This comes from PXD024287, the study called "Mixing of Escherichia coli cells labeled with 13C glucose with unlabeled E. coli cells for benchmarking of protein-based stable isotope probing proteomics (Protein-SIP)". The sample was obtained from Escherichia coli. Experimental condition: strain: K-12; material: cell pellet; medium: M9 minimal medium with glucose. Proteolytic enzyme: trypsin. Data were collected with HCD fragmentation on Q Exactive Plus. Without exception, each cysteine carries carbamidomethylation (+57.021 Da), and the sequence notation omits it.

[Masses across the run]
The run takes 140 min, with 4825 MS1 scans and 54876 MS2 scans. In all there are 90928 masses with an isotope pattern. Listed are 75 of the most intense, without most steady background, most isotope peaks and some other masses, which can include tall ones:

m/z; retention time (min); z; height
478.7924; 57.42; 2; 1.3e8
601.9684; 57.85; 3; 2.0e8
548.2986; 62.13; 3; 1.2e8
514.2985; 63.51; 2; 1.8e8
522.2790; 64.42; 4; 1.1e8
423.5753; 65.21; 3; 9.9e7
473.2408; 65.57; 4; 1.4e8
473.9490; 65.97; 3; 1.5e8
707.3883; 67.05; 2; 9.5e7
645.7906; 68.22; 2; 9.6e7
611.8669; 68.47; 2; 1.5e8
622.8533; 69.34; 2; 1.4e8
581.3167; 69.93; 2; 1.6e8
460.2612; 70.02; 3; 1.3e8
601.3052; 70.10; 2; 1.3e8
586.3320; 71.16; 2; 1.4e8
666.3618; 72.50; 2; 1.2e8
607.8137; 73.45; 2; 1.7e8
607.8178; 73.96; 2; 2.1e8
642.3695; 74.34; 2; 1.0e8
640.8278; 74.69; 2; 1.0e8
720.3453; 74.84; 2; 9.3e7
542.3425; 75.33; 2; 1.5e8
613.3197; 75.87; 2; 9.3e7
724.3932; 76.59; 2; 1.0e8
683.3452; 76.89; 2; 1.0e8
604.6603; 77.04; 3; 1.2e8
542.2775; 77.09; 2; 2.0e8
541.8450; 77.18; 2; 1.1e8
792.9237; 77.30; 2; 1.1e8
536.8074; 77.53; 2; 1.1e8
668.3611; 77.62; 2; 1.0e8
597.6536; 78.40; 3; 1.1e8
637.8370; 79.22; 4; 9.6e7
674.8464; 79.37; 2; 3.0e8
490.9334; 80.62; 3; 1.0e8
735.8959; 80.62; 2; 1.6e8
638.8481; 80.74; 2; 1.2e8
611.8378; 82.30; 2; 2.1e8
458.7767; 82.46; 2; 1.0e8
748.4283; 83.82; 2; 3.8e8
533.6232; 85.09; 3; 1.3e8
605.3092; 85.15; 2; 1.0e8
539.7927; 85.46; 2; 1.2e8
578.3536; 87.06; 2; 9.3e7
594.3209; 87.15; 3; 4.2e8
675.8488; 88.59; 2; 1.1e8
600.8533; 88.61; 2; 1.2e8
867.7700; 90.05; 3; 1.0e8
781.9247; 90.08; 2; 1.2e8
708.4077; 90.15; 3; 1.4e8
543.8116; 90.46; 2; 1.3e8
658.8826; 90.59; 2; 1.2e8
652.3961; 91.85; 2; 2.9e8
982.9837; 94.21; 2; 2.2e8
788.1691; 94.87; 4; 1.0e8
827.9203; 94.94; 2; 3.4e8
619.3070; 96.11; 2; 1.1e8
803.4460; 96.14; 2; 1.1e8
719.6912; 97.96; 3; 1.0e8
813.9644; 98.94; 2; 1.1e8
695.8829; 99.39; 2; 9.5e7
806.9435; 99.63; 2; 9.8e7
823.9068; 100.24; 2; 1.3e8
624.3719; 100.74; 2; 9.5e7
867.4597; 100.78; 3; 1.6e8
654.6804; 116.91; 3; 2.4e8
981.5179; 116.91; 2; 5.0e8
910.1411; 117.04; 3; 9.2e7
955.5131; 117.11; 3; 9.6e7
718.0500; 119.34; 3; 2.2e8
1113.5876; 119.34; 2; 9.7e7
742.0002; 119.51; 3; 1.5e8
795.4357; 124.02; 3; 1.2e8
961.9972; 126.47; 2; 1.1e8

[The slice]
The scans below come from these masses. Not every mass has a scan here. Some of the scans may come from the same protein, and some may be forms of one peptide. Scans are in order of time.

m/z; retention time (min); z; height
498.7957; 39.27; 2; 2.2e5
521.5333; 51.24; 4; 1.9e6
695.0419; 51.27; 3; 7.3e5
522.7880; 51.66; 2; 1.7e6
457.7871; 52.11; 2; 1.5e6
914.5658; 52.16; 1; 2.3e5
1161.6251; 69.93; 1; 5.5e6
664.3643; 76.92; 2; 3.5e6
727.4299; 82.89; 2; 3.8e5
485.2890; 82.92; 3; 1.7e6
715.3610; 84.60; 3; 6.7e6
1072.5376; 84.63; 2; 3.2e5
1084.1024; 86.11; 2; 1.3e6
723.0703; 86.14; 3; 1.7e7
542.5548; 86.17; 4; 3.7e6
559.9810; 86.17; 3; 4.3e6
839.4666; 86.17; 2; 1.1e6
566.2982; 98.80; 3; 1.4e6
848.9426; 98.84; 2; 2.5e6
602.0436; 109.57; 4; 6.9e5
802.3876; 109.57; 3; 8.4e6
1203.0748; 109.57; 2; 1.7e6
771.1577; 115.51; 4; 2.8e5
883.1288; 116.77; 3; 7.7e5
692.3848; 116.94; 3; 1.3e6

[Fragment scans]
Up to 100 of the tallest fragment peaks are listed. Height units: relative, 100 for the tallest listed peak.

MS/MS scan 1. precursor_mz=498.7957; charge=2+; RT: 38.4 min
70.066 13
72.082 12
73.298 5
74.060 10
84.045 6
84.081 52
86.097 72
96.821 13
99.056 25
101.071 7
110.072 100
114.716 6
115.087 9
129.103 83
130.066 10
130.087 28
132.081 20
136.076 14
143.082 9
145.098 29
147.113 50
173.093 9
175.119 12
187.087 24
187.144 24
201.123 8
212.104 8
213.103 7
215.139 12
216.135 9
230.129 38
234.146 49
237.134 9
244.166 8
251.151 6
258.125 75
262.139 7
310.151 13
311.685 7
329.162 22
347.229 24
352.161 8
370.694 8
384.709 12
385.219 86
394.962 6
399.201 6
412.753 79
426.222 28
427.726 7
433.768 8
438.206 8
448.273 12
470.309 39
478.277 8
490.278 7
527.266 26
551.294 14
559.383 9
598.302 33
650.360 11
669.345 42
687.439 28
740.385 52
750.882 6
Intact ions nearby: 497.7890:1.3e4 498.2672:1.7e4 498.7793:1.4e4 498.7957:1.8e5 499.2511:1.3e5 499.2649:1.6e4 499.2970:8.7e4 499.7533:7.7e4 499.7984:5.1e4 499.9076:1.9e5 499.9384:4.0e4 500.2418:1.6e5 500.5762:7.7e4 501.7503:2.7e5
What each peak is:
m/z 72.08: immonium V
m/z 74.06: a1
m/z 84.05: immonium Q-NH3
m/z 84.08: immonium K-NH3
m/z 86.10: immonium L/I
m/z 101.07: immonium Q
m/z 110.07: immonium H
m/z 129.10: y1-H2O
m/z 130.09: y1-NH3
m/z 145.10: a2
m/z 147.11: y1
m/z 173.09: b2
m/z 215.14: y4-NH3(2+)
m/z 216.14: y2-H2O
m/z 234.15: y2
m/z 310.15: b3
m/z 347.23: y3
m/z 412.75: y7(2+)
m/z 438.21: b4
m/z 448.27: y8(2+)
m/z 478.28: int. HQLV
m/z 490.28: p-NH3(2+)
m/z 551.29: b5
m/z 559.38: y5
m/z 650.36: b6
m/z 687.44: y6
Candidate: TAHQLVLSK [0.99]
From: Pyruvate kinase I (pykF, P0AD62)
Another precursor seems to contribute: AWAAATGGHR, charge 2, m/z 499.25; its peaks: y1 175.12, b2 258.13, b3 329.16, y4 426.22, y5 527.27, y6 598.30, y7 669.35, y8 740.39

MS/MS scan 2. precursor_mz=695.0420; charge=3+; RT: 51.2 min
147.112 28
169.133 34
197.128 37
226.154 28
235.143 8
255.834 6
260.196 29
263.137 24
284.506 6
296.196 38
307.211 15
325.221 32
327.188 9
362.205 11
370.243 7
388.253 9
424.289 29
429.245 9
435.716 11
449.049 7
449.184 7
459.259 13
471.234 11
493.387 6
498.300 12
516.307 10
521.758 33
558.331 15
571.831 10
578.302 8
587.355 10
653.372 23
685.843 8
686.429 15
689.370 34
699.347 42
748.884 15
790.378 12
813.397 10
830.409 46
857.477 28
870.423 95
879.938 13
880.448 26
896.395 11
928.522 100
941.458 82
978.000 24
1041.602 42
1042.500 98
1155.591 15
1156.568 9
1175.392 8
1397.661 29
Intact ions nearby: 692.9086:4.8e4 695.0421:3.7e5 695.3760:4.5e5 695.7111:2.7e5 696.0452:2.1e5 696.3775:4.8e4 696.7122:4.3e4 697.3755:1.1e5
What each peak is:
m/z 147.11: y1
m/z 169.13: int. PV-CO
m/z 197.13: int. PV
m/z 226.15: b2
m/z 235.14: int. VY-CO
m/z 260.20: y2
m/z 263.14: int. VY
m/z 296.20: int. PVV
m/z 307.21: b3-H2O
m/z 325.22: b3
m/z 327.19: y5(2+)
m/z 362.21: int. VVY
m/z 370.24: y3-H2O
m/z 388.25: y3
m/z 424.29: b4
m/z 429.25: b9(2+)
m/z 435.72: y7(2+)
m/z 459.26: int. PVVY
m/z 471.23: y8(2+)
m/z 498.30: y4-H2O
m/z 516.31: y4
m/z 521.76: y9(2+)
m/z 571.83: b12(2+)
m/z 578.30: y10(2+)
m/z 587.36: b5
m/z 653.37: y5
m/z 686.43: b6
m/z 689.37: p-NH3(3+)
m/z 699.35: y14(2+)
m/z 748.88: y15(2+)
m/z 813.40: y6
m/z 830.41: y16(2+)
m/z 857.48: b9
m/z 870.42: y7
m/z 879.94: y17(2+)
m/z 928.52: b10
m/z 941.46: y8
m/z 978.00: y19(2+)
m/z 1041.60: b11
m/z 1042.50: y9
m/z 1155.59: y10
Candidate: KPVVYVGGGAITAGCHQQLK [0.99]
From: Acetolactate synthase isozyme 3 large subunit (ilvI, P00893)

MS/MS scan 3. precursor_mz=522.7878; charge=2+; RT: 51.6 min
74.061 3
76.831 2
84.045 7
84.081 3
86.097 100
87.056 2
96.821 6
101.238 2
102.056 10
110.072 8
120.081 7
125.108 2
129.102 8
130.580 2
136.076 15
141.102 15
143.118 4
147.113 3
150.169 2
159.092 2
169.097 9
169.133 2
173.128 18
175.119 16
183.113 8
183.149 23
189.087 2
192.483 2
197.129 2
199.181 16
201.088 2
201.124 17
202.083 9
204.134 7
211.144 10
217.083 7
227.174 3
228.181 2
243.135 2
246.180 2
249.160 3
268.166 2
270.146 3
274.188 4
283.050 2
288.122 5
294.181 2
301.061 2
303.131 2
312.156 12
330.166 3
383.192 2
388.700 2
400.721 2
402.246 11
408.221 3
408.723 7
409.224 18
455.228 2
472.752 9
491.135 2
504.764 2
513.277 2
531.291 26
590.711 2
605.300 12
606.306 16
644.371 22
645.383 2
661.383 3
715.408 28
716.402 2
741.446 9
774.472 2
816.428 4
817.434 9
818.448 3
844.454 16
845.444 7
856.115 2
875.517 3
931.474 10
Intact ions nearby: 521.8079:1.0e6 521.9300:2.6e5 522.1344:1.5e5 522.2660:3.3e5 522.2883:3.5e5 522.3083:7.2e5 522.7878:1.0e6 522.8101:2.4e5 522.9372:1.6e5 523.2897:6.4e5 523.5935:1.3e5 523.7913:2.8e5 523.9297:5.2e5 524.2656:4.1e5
What each peak is:
m/z 84.05: immonium E-H2O
m/z 86.10: immonium L/I
m/z 102.06: immonium E
m/z 173.13: a2
m/z 175.12: y1
m/z 183.11: b2-H2O
m/z 189.09: int. SE-CO
m/z 201.09: int. EA
m/z 201.12: b2
m/z 217.08: int. SE
m/z 243.14: int. LE
m/z 274.19: y2
m/z 312.16: b3-H2O
m/z 330.17: b3
m/z 383.19: b4-H2O
m/z 402.25: y3
m/z 513.28: y4-H2O
m/z 531.29: y4
m/z 644.37: y5
m/z 715.41: y6
m/z 844.45: y7
m/z 931.47: y8
Candidate: LSEALEQVR [0.99]
From: Acetolactate synthase isozyme 3 large subunit (ilvI, P00893)

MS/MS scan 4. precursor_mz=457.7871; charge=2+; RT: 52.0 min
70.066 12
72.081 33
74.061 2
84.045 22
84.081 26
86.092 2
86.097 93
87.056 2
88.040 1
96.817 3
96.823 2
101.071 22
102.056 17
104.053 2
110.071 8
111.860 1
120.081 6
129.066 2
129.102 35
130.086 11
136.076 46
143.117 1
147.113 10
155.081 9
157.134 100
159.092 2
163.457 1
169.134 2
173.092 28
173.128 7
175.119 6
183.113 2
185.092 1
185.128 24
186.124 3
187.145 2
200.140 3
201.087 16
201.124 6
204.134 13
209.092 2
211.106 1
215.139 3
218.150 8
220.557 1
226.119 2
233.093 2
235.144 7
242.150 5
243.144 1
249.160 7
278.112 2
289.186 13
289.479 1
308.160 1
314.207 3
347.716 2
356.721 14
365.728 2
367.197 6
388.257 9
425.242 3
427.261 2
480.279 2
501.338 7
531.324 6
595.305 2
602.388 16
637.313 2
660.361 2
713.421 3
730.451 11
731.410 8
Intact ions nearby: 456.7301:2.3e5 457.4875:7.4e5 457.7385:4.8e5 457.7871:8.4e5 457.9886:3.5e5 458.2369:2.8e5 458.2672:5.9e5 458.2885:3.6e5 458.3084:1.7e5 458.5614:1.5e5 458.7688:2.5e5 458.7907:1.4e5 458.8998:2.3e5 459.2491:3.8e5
What each peak is:
m/z 72.08: immonium V
m/z 74.06: immonium T
m/z 84.05: immonium Q-NH3
m/z 84.08: immonium K-NH3
m/z 86.10: immonium L/I
m/z 101.07: immonium Q
m/z 129.10: y1-H2O
m/z 130.09: y1-NH3
m/z 147.11: y1
m/z 157.13: a2
m/z 185.13: b2
m/z 187.15: int. TL-CO
m/z 200.14: y2-H2O
m/z 201.12: y2-NH3
m/z 215.14: int. TL
m/z 218.15: y2
m/z 242.15: int. LQ
m/z 289.19: y3
m/z 314.21: int. TLV
m/z 356.72: y7-H2O(2+)
m/z 365.73: y7(2+)
m/z 388.26: y4
m/z 501.34: y5
m/z 602.39: y6
m/z 713.42: y7-NH3
m/z 730.45: y7
Candidate: ALQTLVAAK [0.99]
From: Acetolactate synthase isozyme 3 large subunit (ilvI, P00893)

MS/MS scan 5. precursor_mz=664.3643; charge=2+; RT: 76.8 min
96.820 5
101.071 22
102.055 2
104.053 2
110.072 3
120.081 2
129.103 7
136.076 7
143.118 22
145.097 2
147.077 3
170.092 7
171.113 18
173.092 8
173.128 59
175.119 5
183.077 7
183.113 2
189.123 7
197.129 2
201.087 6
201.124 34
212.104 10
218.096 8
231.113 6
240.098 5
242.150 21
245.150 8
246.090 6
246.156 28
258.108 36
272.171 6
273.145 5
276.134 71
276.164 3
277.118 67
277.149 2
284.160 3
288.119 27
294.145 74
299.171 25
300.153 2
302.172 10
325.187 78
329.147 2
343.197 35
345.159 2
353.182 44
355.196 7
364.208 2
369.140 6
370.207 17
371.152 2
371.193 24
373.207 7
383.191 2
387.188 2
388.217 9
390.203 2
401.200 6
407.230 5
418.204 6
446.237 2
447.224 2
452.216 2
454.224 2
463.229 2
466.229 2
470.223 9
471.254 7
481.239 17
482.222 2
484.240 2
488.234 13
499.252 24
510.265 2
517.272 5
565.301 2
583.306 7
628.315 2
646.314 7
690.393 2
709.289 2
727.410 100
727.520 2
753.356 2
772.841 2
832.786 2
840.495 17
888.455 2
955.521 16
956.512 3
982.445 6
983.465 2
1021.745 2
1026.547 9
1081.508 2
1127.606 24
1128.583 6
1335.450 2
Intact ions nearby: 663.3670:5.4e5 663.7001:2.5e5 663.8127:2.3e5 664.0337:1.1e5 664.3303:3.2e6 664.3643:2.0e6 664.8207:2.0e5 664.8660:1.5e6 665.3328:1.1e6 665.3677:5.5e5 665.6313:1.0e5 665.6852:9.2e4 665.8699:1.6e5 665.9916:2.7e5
What each peak is:
m/z 173.13: a2
m/z 175.12: y1
m/z 183.11: b2-H2O
m/z 201.12: b2
m/z 246.16: y2
m/z 284.16: b3-H2O
m/z 288.12: int. TAD
m/z 300.15: int. ADI
m/z 302.17: b3
m/z 355.20: b4-H2O
m/z 364.21: y7(2+)
m/z 373.21: b4
m/z 387.19: int. VTAD
m/z 401.20: int. TADI
m/z 418.20: y4
m/z 470.22: b5-H2O
m/z 488.23: b5
m/z 517.27: y5
m/z 583.31: b6-H2O
m/z 727.41: y7
m/z 840.50: y8
m/z 955.52: y9
m/z 1026.55: y10
m/z 1127.61: y11
Candidate: TVTADIPIVGDAR [0.99]
From: Acetolactate synthase isozyme 3 large subunit (ilvI, P00893)

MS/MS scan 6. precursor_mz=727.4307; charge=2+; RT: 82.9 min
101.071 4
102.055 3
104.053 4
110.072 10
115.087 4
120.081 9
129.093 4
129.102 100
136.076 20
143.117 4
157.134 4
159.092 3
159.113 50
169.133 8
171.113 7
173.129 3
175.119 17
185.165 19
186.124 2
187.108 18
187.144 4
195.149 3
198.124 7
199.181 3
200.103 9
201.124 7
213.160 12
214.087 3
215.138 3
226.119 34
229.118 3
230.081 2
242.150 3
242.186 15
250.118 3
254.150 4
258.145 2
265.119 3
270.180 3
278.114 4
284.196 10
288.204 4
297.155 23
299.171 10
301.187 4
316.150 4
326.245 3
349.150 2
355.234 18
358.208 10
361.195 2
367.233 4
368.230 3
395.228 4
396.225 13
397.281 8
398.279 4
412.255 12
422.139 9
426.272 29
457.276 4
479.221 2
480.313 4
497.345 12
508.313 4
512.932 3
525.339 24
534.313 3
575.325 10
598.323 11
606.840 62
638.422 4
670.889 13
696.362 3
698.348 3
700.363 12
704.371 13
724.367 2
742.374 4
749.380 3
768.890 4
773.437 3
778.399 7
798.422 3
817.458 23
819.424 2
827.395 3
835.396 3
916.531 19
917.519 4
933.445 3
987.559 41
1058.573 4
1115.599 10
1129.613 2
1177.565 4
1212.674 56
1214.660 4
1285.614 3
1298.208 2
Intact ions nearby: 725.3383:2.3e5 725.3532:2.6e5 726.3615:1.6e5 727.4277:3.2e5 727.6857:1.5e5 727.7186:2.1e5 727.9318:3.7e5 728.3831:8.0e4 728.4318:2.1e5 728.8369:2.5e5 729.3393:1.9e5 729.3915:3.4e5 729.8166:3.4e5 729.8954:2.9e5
What each peak is:
m/z 101.07: immonium Q
m/z 102.06: immonium E
m/z 159.09: immonium W
m/z 175.12: y1
m/z 242.19: b2
m/z 284.20: int. AVI
m/z 297.16: int. PQA
m/z 299.17: int. QAV
m/z 361.20: y2
m/z 367.23: b7-NH3(2+)
m/z 396.23: int. PQAV
m/z 412.26: int. QAVI
m/z 575.33: y4
m/z 598.32: y10-NH3(2+)
m/z 606.84: y10(2+)
m/z 670.89: y11(2+)
m/z 704.37: y5
m/z 817.46: y6
m/z 916.53: y7
m/z 987.56: y8
m/z 1212.67: y10
Candidate: IKPQAVIETLWR [0.99]
From: Acetolactate synthase isozyme 3 large subunit (ilvI, P00893)

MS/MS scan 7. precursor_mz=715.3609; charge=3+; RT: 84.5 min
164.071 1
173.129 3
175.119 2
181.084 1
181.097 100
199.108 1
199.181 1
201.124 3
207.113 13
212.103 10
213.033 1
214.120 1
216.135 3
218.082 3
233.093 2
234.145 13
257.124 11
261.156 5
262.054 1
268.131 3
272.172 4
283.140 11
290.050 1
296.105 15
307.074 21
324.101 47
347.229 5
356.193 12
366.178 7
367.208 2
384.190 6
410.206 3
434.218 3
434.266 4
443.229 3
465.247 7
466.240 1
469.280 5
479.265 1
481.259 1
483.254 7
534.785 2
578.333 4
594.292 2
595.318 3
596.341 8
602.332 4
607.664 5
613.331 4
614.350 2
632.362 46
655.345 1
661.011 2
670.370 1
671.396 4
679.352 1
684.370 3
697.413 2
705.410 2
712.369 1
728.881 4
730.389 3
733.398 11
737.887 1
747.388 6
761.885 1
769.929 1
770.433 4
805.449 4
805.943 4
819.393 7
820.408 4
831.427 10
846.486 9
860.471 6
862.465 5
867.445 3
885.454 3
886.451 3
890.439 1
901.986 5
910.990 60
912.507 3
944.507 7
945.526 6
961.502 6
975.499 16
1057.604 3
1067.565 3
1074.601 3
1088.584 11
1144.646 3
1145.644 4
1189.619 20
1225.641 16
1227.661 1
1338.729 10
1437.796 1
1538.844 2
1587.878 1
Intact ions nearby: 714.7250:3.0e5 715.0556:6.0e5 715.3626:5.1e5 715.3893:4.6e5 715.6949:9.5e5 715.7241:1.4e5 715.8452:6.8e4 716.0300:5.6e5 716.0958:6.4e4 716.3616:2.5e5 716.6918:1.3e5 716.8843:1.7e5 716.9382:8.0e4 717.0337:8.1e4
What each peak is:
m/z 216.14: y2-H2O
m/z 234.15: y2
m/z 283.14: int. PNA
m/z 296.11: a2
m/z 324.10: b2
m/z 347.23: y3
m/z 366.18: int. HID
m/z 384.19: int. PNAT
m/z 434.27: y4
m/z 479.27: int. LHID
m/z 483.25: int. PNATV
m/z 596.34: int. PNATVL
m/z 607.66: y17(3+)
m/z 613.33: y11(2+)
m/z 614.35: y6-H2O
m/z 632.36: y6
m/z 661.01: y18(3+)
m/z 747.39: y7
m/z 769.93: y14(2+)
m/z 805.45: y15(2+)
m/z 805.94: y15(2+) iso1
m/z 860.47: y8
m/z 862.47: y16(2+)
m/z 901.99: y17-H2O(2+)
m/z 910.99: y17(2+)
m/z 975.50: y9
m/z 1088.58: y10
m/z 1225.64: y11
m/z 1338.73: y12
m/z 1437.80: y13
m/z 1538.84: y14
Candidate: YCPNATVLHIDIDPTSISK [0.99]
From: Acetolactate synthase isozyme 3 large subunit (ilvI, P00893)

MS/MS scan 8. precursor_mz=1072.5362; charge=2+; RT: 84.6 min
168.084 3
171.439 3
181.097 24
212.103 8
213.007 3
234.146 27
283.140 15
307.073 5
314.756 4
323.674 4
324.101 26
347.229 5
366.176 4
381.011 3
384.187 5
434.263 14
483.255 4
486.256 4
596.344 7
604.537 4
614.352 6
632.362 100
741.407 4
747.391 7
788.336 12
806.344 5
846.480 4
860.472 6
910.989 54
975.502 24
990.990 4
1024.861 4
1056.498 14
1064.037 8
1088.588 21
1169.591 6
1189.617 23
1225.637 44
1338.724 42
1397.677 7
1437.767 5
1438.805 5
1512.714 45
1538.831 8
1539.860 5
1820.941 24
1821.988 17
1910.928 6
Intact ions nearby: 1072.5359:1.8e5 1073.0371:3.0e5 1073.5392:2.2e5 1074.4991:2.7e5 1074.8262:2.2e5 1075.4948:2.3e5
The same neutral mass as scan 7, in a different charge state and at about the same time. The peaks in common include scan 7's y8, y9, y10, y11, y12, y13, y14 and y17(2+).
What each peak is:
m/z 212.10: int. PN
m/z 234.15: y2
m/z 283.14: int. PNA
m/z 324.10: b2
m/z 347.23: y3
m/z 366.18: int. HID
m/z 384.19: int. PNAT
m/z 434.26: y4
m/z 483.26: int. PNATV
m/z 486.26: int. PTSIS
m/z 596.34: int. PNATVL
m/z 614.35: y6-H2O
m/z 632.36: y6
m/z 747.39: y7
m/z 788.34: b7-H2O
m/z 806.34: b7
m/z 860.47: y8
m/z 910.99: y17(2+)
m/z 975.50: y9
m/z 990.99: y18(2+)
m/z 1056.50: b9
m/z 1064.04: p-NH3(2+)
m/z 1088.59: y10
m/z 1169.59: b10
m/z 1225.64: y11
m/z 1338.72: y12
m/z 1397.68: b12
m/z 1437.77: y13
m/z 1512.71: b13
m/z 1538.83: y14
m/z 1820.94: y17
m/z 1910.93: b17
Candidate: YCPNATVLHIDIDPTSISK [0.99]
From: Acetolactate synthase isozyme 3 large subunit (ilvI, P00893)

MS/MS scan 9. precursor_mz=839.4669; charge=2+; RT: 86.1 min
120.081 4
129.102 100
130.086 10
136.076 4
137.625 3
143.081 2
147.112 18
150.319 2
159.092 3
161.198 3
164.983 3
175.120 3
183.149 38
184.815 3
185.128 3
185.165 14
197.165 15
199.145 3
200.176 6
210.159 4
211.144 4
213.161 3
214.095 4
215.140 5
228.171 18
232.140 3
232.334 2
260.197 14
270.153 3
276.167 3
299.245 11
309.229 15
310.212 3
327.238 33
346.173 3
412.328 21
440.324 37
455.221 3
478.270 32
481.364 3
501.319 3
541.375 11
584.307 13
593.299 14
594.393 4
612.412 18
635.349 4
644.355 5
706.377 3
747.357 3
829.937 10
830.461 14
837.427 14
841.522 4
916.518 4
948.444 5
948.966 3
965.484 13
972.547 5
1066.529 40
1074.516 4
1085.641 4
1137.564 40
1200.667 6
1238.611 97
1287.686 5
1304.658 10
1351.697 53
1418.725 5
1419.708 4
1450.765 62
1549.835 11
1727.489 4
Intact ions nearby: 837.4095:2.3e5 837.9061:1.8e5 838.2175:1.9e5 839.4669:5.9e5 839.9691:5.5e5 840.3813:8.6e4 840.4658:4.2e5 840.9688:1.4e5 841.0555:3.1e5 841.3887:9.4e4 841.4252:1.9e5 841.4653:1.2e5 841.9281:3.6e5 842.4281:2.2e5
What each peak is:
m/z 129.10: y1-H2O
m/z 130.09: y1-NH3
m/z 147.11: y1
m/z 185.17: int. VI-CO
m/z 199.15: int. VV
m/z 200.18: a2
m/z 210.16: b2-H2O
m/z 211.14: b2-NH3
m/z 213.16: int. VI
m/z 215.14: int. IT
m/z 228.17: b2
m/z 260.20: y2
m/z 299.25: a3
m/z 309.23: b3-H2O
m/z 310.21: b3-NH3
m/z 327.24: b3
m/z 412.33: a4
m/z 440.32: b4
m/z 478.27: y4
m/z 541.38: b5
m/z 593.30: y5
m/z 594.39: b6-H2O
m/z 612.41: b6
m/z 635.35: b12-H2O(2+)
m/z 644.36: b12(2+)
m/z 706.38: y6
m/z 830.46: p-H2O(2+)
m/z 837.43: y7
m/z 841.52: b8
m/z 948.44: y8-NH3
m/z 965.48: y8
m/z 972.55: b9
m/z 1066.53: y9
m/z 1085.64: b10
m/z 1137.56: y10
m/z 1200.67: b11
m/z 1238.61: y11
m/z 1287.69: b12
m/z 1351.70: y12
m/z 1418.73: b13
m/z 1450.77: y13
m/z 1549.84: y14
Candidate: KVVITATQMLDSMIK [0.99]
From: Pyruvate kinase I (pykF, P0AD62)

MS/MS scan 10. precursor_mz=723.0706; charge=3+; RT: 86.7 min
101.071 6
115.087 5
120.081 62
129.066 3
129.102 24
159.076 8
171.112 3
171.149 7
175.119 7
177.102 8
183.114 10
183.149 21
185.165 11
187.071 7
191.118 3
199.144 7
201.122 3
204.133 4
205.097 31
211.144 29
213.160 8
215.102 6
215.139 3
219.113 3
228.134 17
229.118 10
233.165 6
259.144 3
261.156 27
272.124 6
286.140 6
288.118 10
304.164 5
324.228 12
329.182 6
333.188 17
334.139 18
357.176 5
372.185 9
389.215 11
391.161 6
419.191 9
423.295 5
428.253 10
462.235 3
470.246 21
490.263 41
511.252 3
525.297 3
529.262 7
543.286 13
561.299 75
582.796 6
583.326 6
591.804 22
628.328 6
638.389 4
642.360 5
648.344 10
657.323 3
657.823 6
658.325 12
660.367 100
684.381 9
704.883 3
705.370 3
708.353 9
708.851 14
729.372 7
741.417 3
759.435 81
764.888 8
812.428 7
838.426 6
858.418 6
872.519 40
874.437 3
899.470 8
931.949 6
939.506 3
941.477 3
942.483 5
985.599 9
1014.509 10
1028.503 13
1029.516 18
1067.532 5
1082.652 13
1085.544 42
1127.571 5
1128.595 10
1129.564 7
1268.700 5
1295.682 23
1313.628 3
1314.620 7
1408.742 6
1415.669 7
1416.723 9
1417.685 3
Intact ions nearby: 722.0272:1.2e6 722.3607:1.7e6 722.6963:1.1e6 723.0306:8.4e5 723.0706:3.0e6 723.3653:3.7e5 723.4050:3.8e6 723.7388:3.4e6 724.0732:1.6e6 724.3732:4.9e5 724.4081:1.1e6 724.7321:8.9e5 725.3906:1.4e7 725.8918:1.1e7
What each peak is:
m/z 101.07: a2
m/z 129.07: b2
m/z 129.10: y1-H2O
m/z 159.08: int. DA-CO
m/z 171.11: int. AV
m/z 171.15: int. VV-CO
m/z 183.15: int. PL-CO
m/z 185.17: int. IV-CO
m/z 187.07: int. DA
m/z 199.14: int. VV
m/z 201.12: int. VE-CO
m/z 204.13: y2
m/z 211.14: int. PL
m/z 213.16: int. IV
m/z 228.13: b3
m/z 229.12: int. VE
m/z 261.16: y3
m/z 324.23: int. PLI
m/z 329.18: a4
m/z 357.18: b4
m/z 372.19: y4-NH3
m/z 389.22: y4
m/z 423.30: int. PLIV
m/z 428.25: y9-NH3(2+)
m/z 490.26: y5
m/z 511.25: b6-H2O
m/z 529.26: b6
m/z 543.29: b11(2+)
m/z 561.30: y6
m/z 582.80: b12-H2O(2+)
m/z 591.80: b12(2+)
m/z 642.36: y7-H2O
m/z 648.34: b13(2+)
m/z 660.37: y7
m/z 704.88: b14(2+)
m/z 741.42: y8-H2O
m/z 759.44: y8
m/z 872.52: y9
m/z 899.47: b9
m/z 985.60: y10
m/z 1014.51: b10
m/z 1067.53: b11-H2O
m/z 1082.65: y11
m/z 1085.54: b11
m/z 1268.70: y13
m/z 1295.68: b13
Candidate: GAVETAEKLDAPLIVVATQGGK [0.99]
From: Pyruvate kinase I (pykF, P0AD62)
Another precursor seems to contribute: FGVDAFITGEVSEQTIHSAR, charge 3, m/z 722.03; its peaks: y1 175.12, b2 205.10, b3 304.16, y3 333.19, b4 419.19, y4 470.25, y6 684.38, y8 941.48

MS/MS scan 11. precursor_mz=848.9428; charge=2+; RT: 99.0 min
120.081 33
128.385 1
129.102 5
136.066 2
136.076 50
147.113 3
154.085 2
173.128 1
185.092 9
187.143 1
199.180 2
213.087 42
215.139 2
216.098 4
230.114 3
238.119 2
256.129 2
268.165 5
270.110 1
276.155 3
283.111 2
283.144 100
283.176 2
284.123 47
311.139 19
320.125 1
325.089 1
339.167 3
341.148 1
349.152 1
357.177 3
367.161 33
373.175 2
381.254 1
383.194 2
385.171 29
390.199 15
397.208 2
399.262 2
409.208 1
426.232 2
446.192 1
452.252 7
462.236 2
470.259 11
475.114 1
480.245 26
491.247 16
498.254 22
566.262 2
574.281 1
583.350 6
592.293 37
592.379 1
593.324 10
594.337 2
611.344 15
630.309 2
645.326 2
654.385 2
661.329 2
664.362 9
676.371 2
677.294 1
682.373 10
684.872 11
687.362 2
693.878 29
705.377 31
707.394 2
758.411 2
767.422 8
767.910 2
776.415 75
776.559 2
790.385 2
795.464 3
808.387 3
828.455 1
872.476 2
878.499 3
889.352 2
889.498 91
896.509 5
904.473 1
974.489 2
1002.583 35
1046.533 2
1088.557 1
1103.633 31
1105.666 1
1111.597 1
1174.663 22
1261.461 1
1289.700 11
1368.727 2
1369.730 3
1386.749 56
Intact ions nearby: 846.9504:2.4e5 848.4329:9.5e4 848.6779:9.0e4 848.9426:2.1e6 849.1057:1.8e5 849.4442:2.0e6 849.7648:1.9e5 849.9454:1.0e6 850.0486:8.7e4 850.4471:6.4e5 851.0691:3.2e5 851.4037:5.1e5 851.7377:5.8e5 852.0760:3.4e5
What each peak is:
m/z 120.08: immonium F
m/z 129.10: y1-H2O
m/z 136.08: immonium Y
m/z 147.11: y1
m/z 185.09: int. PD-CO
m/z 187.14: int. TI-CO
m/z 213.09: int. PD
m/z 215.14: int. TI
m/z 216.10: int. TN
m/z 276.16: y2
m/z 283.14: a2
m/z 284.12: int. PDA
m/z 311.14: b2
m/z 373.18: y3-NH3
m/z 385.17: int. PDAT
m/z 390.20: y3
m/z 399.26: int. ATIL
m/z 446.19: int. TTNE
m/z 491.25: y4
m/z 498.25: int. PDATI
m/z 574.28: y5-H2O
m/z 592.29: y5
m/z 611.34: int. PDATIL
m/z 677.29: b6-H2O
m/z 684.87: y13-H2O(2+)
m/z 687.36: y6-H2O
m/z 693.88: y13(2+)
m/z 705.38: y6
m/z 758.41: y7-H2O
m/z 776.42: y7
m/z 790.39: b7-H2O
m/z 808.39: b7
m/z 872.48: y8-NH3
m/z 889.50: y8
m/z 1002.58: y9
m/z 1103.63: y10
m/z 1174.66: y11
m/z 1289.70: y12
m/z 1368.73: y13-H2O
m/z 1369.73: y13-NH3
m/z 1386.75: y13
Candidate: YFPDATILALTTNEK [0.99]
From: Pyruvate kinase I (pykF, P0AD62)

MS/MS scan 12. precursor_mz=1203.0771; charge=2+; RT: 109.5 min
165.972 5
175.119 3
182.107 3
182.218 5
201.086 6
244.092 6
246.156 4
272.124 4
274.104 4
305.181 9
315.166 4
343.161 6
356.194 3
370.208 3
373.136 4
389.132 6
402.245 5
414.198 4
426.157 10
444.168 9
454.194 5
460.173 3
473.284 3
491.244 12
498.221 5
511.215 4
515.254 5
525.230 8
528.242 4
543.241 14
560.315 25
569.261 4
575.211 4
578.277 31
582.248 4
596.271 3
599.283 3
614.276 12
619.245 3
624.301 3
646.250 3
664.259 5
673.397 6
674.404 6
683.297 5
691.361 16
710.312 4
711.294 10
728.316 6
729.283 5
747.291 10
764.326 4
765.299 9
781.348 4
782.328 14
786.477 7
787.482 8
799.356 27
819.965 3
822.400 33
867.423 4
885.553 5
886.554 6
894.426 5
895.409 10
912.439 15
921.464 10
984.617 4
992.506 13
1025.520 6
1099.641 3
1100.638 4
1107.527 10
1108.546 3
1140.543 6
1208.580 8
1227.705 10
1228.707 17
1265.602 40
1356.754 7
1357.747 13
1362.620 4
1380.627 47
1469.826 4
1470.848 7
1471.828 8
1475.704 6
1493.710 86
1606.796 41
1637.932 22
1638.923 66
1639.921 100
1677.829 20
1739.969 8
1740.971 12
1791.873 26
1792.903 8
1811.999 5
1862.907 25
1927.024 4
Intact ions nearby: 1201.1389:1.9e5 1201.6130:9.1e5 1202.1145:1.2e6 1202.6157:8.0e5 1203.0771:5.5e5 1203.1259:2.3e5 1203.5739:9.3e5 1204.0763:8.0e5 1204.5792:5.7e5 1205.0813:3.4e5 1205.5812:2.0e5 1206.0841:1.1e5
What each peak is:
m/z 201.09: b2
m/z 244.09: int. AGD
m/z 272.12: b3
m/z 274.10: int. DGT
m/z 305.18: y3
m/z 343.16: int. AGDV
m/z 356.19: int. VANA
m/z 370.21: int. ANAI
m/z 373.14: int. EAGD
m/z 389.13: int. DGTD
m/z 426.16: b5-H2O
m/z 444.17: b5
m/z 491.24: y5
m/z 525.23: b6-H2O
m/z 543.24: b6
m/z 578.28: y6
m/z 596.27: b7-H2O
m/z 614.28: b7
m/z 624.30: y13-H2O(2+)
m/z 691.36: y7
m/z 710.31: b8-H2O
m/z 711.29: b8-NH3
m/z 728.32: b8
m/z 781.35: b9-H2O
m/z 782.33: b9-NH3
m/z 799.36: b9
m/z 822.40: y8
m/z 894.43: b10-H2O
m/z 895.41: b10-NH3
m/z 912.44: b10
m/z 921.46: y9
m/z 992.51: y10
m/z 1025.52: b11
m/z 1107.53: y11
m/z 1140.54: b12
m/z 1208.58: y12
m/z 1265.60: y13
m/z 1362.62: y14-H2O
m/z 1380.63: y14
m/z 1475.70: y15-H2O
m/z 1493.71: y15
m/z 1606.80: y16
m/z 1677.83: y17
m/z 1791.87: y18
m/z 1862.91: y19
Candidate: AEAGDVANAILDGTDAVMLSGESAK [0.99]
From: Pyruvate kinase I (pykF, P0AD62)
Another precursor seems to contribute: GFSGEDATPALEGADVVLISAGVAR, charge 2, m/z 1201.61; its peaks: y1 175.12, y2 246.16, y4 402.25, y5 473.28, y6 560.32, b7 664.26, y7 673.40, b8 765.30, y8 786.48, y9 885.55, y10 984.62, y11 1099.64, y13 1227.71, y15 1469.83

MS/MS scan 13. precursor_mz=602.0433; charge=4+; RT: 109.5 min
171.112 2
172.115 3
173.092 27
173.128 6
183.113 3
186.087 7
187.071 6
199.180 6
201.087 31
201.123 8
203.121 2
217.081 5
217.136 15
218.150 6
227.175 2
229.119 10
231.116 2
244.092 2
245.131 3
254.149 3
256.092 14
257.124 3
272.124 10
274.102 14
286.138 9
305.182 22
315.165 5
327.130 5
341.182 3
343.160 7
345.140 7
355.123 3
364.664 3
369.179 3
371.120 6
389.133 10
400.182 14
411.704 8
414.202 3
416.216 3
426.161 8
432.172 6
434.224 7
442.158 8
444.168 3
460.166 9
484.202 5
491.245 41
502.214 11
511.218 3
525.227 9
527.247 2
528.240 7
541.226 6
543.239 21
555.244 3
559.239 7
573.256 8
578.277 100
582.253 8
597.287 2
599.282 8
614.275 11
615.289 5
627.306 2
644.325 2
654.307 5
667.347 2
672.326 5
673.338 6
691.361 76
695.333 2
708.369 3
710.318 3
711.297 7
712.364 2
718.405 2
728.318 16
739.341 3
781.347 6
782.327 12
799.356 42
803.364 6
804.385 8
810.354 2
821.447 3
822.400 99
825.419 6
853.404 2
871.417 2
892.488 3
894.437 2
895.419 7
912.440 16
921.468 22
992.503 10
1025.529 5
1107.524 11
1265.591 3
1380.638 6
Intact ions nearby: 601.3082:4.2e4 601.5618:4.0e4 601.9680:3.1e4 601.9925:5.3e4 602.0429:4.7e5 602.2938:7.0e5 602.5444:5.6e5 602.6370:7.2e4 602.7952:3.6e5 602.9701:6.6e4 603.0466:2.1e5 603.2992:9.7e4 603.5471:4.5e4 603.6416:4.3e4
The same neutral mass as scan 12, in a different charge state and at about the same time. Shared peaks include that scan's y6, y7, y8, y9, y10, y11, y13 and y14.
What each peak is:
m/z 171.11: int. VA
m/z 173.09: a2
m/z 186.09: int. AN
m/z 187.07: int. DA
m/z 199.18: int. IL-CO
m/z 201.09: b2
m/z 201.12: y2-NH3
m/z 203.12: int. VM-CO
m/z 217.08: int. TD
m/z 217.14: int. ML-CO
m/z 218.15: y2
m/z 227.18: int. IL
m/z 229.12: int. LD
m/z 231.12: int. VM
m/z 244.09: int. AGD
m/z 245.13: int. ML
m/z 256.09: int. DGT-H2O
m/z 257.12: int. ANA
m/z 272.12: b3
m/z 274.10: int. DGT
m/z 286.14: int. DVA
m/z 305.18: y3
m/z 343.16: int. AGDV
m/z 345.14: int. GTDA
m/z 400.18: int. DVAN
m/z 411.70: y8(2+)
m/z 416.22: y4-H2O
m/z 426.16: b5-H2O
m/z 434.22: y4
m/z 444.17: b5
m/z 491.25: y5
m/z 525.23: b6-H2O
m/z 543.24: b6
m/z 578.28: y6
m/z 614.28: b7
m/z 691.36: y7
m/z 711.30: b8-NH3
m/z 728.32: b8
m/z 781.35: b9-H2O
m/z 782.33: b9-NH3
m/z 799.36: b9
m/z 804.39: y8-H2O
m/z 822.40: y8
m/z 894.44: b10-H2O
m/z 895.42: b10-NH3
m/z 912.44: b10
m/z 921.47: y9
m/z 992.50: y10
m/z 1025.53: b11
m/z 1107.52: y11
m/z 1265.59: y13
m/z 1380.64: y14
Candidate: AEAGDVANAILDGTDAVMLSGESAK [0.99]
From: Pyruvate kinase I (pykF, P0AD62)

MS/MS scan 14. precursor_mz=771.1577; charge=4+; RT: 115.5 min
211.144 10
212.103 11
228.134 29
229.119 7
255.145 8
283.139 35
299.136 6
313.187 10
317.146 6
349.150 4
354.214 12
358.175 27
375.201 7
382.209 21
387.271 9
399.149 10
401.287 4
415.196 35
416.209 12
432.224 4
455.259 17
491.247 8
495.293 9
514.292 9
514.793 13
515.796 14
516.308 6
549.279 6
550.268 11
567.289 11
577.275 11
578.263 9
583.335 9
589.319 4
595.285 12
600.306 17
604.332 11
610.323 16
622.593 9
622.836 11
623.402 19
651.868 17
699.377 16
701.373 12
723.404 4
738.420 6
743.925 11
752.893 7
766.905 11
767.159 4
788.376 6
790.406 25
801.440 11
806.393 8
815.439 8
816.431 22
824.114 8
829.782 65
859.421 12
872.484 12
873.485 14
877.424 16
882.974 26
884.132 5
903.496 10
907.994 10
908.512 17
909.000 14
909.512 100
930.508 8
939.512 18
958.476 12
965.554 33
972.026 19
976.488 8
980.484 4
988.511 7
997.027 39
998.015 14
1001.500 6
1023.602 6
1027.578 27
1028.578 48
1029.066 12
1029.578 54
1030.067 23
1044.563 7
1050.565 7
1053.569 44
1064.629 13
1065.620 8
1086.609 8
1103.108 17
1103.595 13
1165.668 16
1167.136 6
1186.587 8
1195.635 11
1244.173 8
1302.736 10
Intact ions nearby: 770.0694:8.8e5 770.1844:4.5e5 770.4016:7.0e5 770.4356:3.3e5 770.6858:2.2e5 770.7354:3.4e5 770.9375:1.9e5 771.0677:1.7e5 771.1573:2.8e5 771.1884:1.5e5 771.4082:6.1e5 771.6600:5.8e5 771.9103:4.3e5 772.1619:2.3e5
What each peak is:
m/z 212.10: int. PGG
m/z 228.13: b2
m/z 229.12: int. LD
m/z 283.14: int. PGGA
m/z 358.18: b3-NH3
m/z 375.20: b3
m/z 382.21: int. PGGAV
m/z 387.27: y3
m/z 415.20: b4-NH3
m/z 432.22: b4
m/z 495.29: int. PGGAVL
m/z 567.29: a5
m/z 577.28: b5-H2O
m/z 578.26: b5-NH3
m/z 583.34: y11(2+)
m/z 595.29: b5
m/z 623.40: y5
m/z 651.87: y12(2+)
m/z 738.42: y6
m/z 743.93: y14(2+)
m/z 766.91: p-NH3(4+)
m/z 767.16: p-NH3(4+) iso1
m/z 788.38: b8-H2O
m/z 801.44: y15(2+)
m/z 806.39: b8
m/z 829.78: y24(3+)
m/z 859.42: b9-H2O
m/z 877.42: b9
m/z 882.97: y16(2+)
m/z 884.13: y25(3+)
m/z 930.51: y17-H2O(2+)
m/z 939.51: y17(2+)
m/z 958.48: b10-H2O
m/z 965.55: y9
m/z 976.49: b10
m/z 988.51: y18-NH3(2+)
m/z 997.03: y18(2+)
m/z 1044.56: y19-H2O(2+)
m/z 1053.57: y19(2+)
m/z 1064.63: y10
m/z 1103.11: y20(2+)
m/z 1165.67: y11
m/z 1167.14: y22(2+)
m/z 1186.59: b12-H2O
m/z 1195.64: y23(2+)
m/z 1244.17: y24(2+)
m/z 1302.74: y12
Candidate: QVFGYPGGAVLDIYDALHTVGGIDHVLVR [0.99]
From: Acetolactate synthase isozyme 3 large subunit (ilvI, P00893)

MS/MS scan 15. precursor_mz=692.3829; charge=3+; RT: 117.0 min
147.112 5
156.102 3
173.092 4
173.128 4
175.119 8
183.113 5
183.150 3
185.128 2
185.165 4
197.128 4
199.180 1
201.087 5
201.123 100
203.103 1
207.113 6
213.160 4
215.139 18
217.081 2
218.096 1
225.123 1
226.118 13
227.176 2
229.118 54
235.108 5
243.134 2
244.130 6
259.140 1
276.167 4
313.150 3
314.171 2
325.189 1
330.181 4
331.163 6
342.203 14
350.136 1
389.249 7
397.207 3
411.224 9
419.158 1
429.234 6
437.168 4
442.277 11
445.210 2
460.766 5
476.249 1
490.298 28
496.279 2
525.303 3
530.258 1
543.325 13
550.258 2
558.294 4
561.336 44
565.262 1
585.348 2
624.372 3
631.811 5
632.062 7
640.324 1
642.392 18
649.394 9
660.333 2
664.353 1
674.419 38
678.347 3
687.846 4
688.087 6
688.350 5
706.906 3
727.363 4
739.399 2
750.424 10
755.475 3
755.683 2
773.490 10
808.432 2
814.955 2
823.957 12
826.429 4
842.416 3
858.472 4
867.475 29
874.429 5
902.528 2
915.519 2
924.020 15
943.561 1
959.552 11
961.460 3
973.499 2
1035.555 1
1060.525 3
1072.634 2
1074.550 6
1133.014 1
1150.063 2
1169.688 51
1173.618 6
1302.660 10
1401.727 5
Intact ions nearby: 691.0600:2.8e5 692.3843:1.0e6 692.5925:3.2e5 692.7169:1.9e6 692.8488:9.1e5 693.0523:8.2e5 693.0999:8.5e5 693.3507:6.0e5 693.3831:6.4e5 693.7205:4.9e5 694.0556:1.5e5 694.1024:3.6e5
What each peak is:
m/z 173.09: int. AT
m/z 175.12: y1
m/z 185.13: int. IA
m/z 185.17: int. VI-CO
m/z 197.13: int. TL-H2O
m/z 199.18: int. IL-CO
m/z 201.12: a2
m/z 207.11: int. SF-CO
m/z 213.16: int. VI
m/z 215.14: int. TL
m/z 227.18: int. IL
m/z 229.12: b2
m/z 235.11: int. SF
m/z 244.13: int. DK
m/z 259.14: y2-NH3
m/z 276.17: y2
m/z 313.15: int. SDK-H2O
m/z 331.16: int. SDK
m/z 342.20: b3
m/z 350.14: int. FSD
m/z 389.25: y3
m/z 397.21: int. PLGE
m/z 411.22: b4-H2O
m/z 429.23: b4
m/z 437.17: int. SFSD
m/z 490.30: y4
m/z 496.28: int. PLGEV
m/z 543.33: y5-H2O
m/z 558.29: b5-H2O
m/z 561.34: y5
m/z 585.35: y11(2+)
m/z 649.39: y12(2+)
m/z 674.42: y6
m/z 706.91: y13(2+)
m/z 750.42: y14(2+)
m/z 755.48: y7-H2O
m/z 773.49: y7
m/z 814.96: y15-H2O(2+)
m/z 823.96: y15(2+)
m/z 858.47: y16-H2O(2+)
m/z 867.48: y16(2+)
m/z 902.53: y8
m/z 924.02: y17(2+)
m/z 959.55: y9
m/z 1072.63: y10
m/z 1169.69: y11
m/z 1173.62: b11
m/z 1302.66: b12
m/z 1401.73: b13
Candidate: DILSFSDKPLGEVIATLTR [0.99]
From: Ferric citrate uptake sigma factor regulator FecR (fecR, P23485)

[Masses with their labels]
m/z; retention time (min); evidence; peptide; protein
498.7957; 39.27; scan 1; TAHQLVLSK; pykF
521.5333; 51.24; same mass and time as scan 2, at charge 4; KPVVYVGGGAITAGCHQQLK; ilvI
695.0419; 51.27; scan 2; KPVVYVGGGAITAGCHQQLK; ilvI
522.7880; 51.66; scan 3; LSEALEQVR; ilvI
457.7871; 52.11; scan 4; ALQTLVAAK; ilvI
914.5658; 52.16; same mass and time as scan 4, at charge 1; ALQTLVAAK; ilvI
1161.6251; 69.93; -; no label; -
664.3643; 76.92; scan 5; TVTADIPIVGDAR; ilvI
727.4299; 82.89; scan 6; IKPQAVIETLWR; ilvI
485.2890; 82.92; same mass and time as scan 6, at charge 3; IKPQAVIETLWR; ilvI
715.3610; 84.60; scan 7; YCPNATVLHIDIDPTSISK; ilvI
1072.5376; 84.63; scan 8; YCPNATVLHIDIDPTSISK; ilvI
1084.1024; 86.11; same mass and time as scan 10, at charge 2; GAVETAEKLDAPLIVVATQGGK; pykF
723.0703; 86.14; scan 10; GAVETAEKLDAPLIVVATQGGK; pykF
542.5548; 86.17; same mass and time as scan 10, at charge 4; GAVETAEKLDAPLIVVATQGGK; pykF
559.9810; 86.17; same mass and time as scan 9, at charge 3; KVVITATQMLDSMIK; pykF
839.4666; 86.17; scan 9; KVVITATQMLDSMIK; pykF
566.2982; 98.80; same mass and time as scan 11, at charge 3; YFPDATILALTTNEK; pykF
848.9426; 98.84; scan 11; YFPDATILALTTNEK; pykF
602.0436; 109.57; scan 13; AEAGDVANAILDGTDAVMLSGESAK; pykF
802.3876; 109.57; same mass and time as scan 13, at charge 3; AEAGDVANAILDGTDAVMLSGESAK; pykF
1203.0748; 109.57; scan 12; AEAGDVANAILDGTDAVMLSGESAK; pykF
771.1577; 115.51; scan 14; QVFGYPGGAVLDIYDALHTVGGIDHVLVR; ilvI
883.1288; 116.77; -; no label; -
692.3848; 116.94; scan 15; DILSFSDKPLGEVIATLTR; fecR

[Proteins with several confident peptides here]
- Scans 1, 9, 10, 11, 12 and 13: 5 peptides of Pyruvate kinase I (pykF, P0AD62). These scans cover residues 272-286, 293-317, 361-382 and 390-413 of its 470 residues.
- Scans 2, 3, 4, 5, 6, 7, 8 and 14: 7 peptides of Acetolactate synthase isozyme 3 large subunit (ilvI, P00893). These scans cover residues 21-49, 199-227, 294-325, 372-383 and 528-536 of its 574 residues.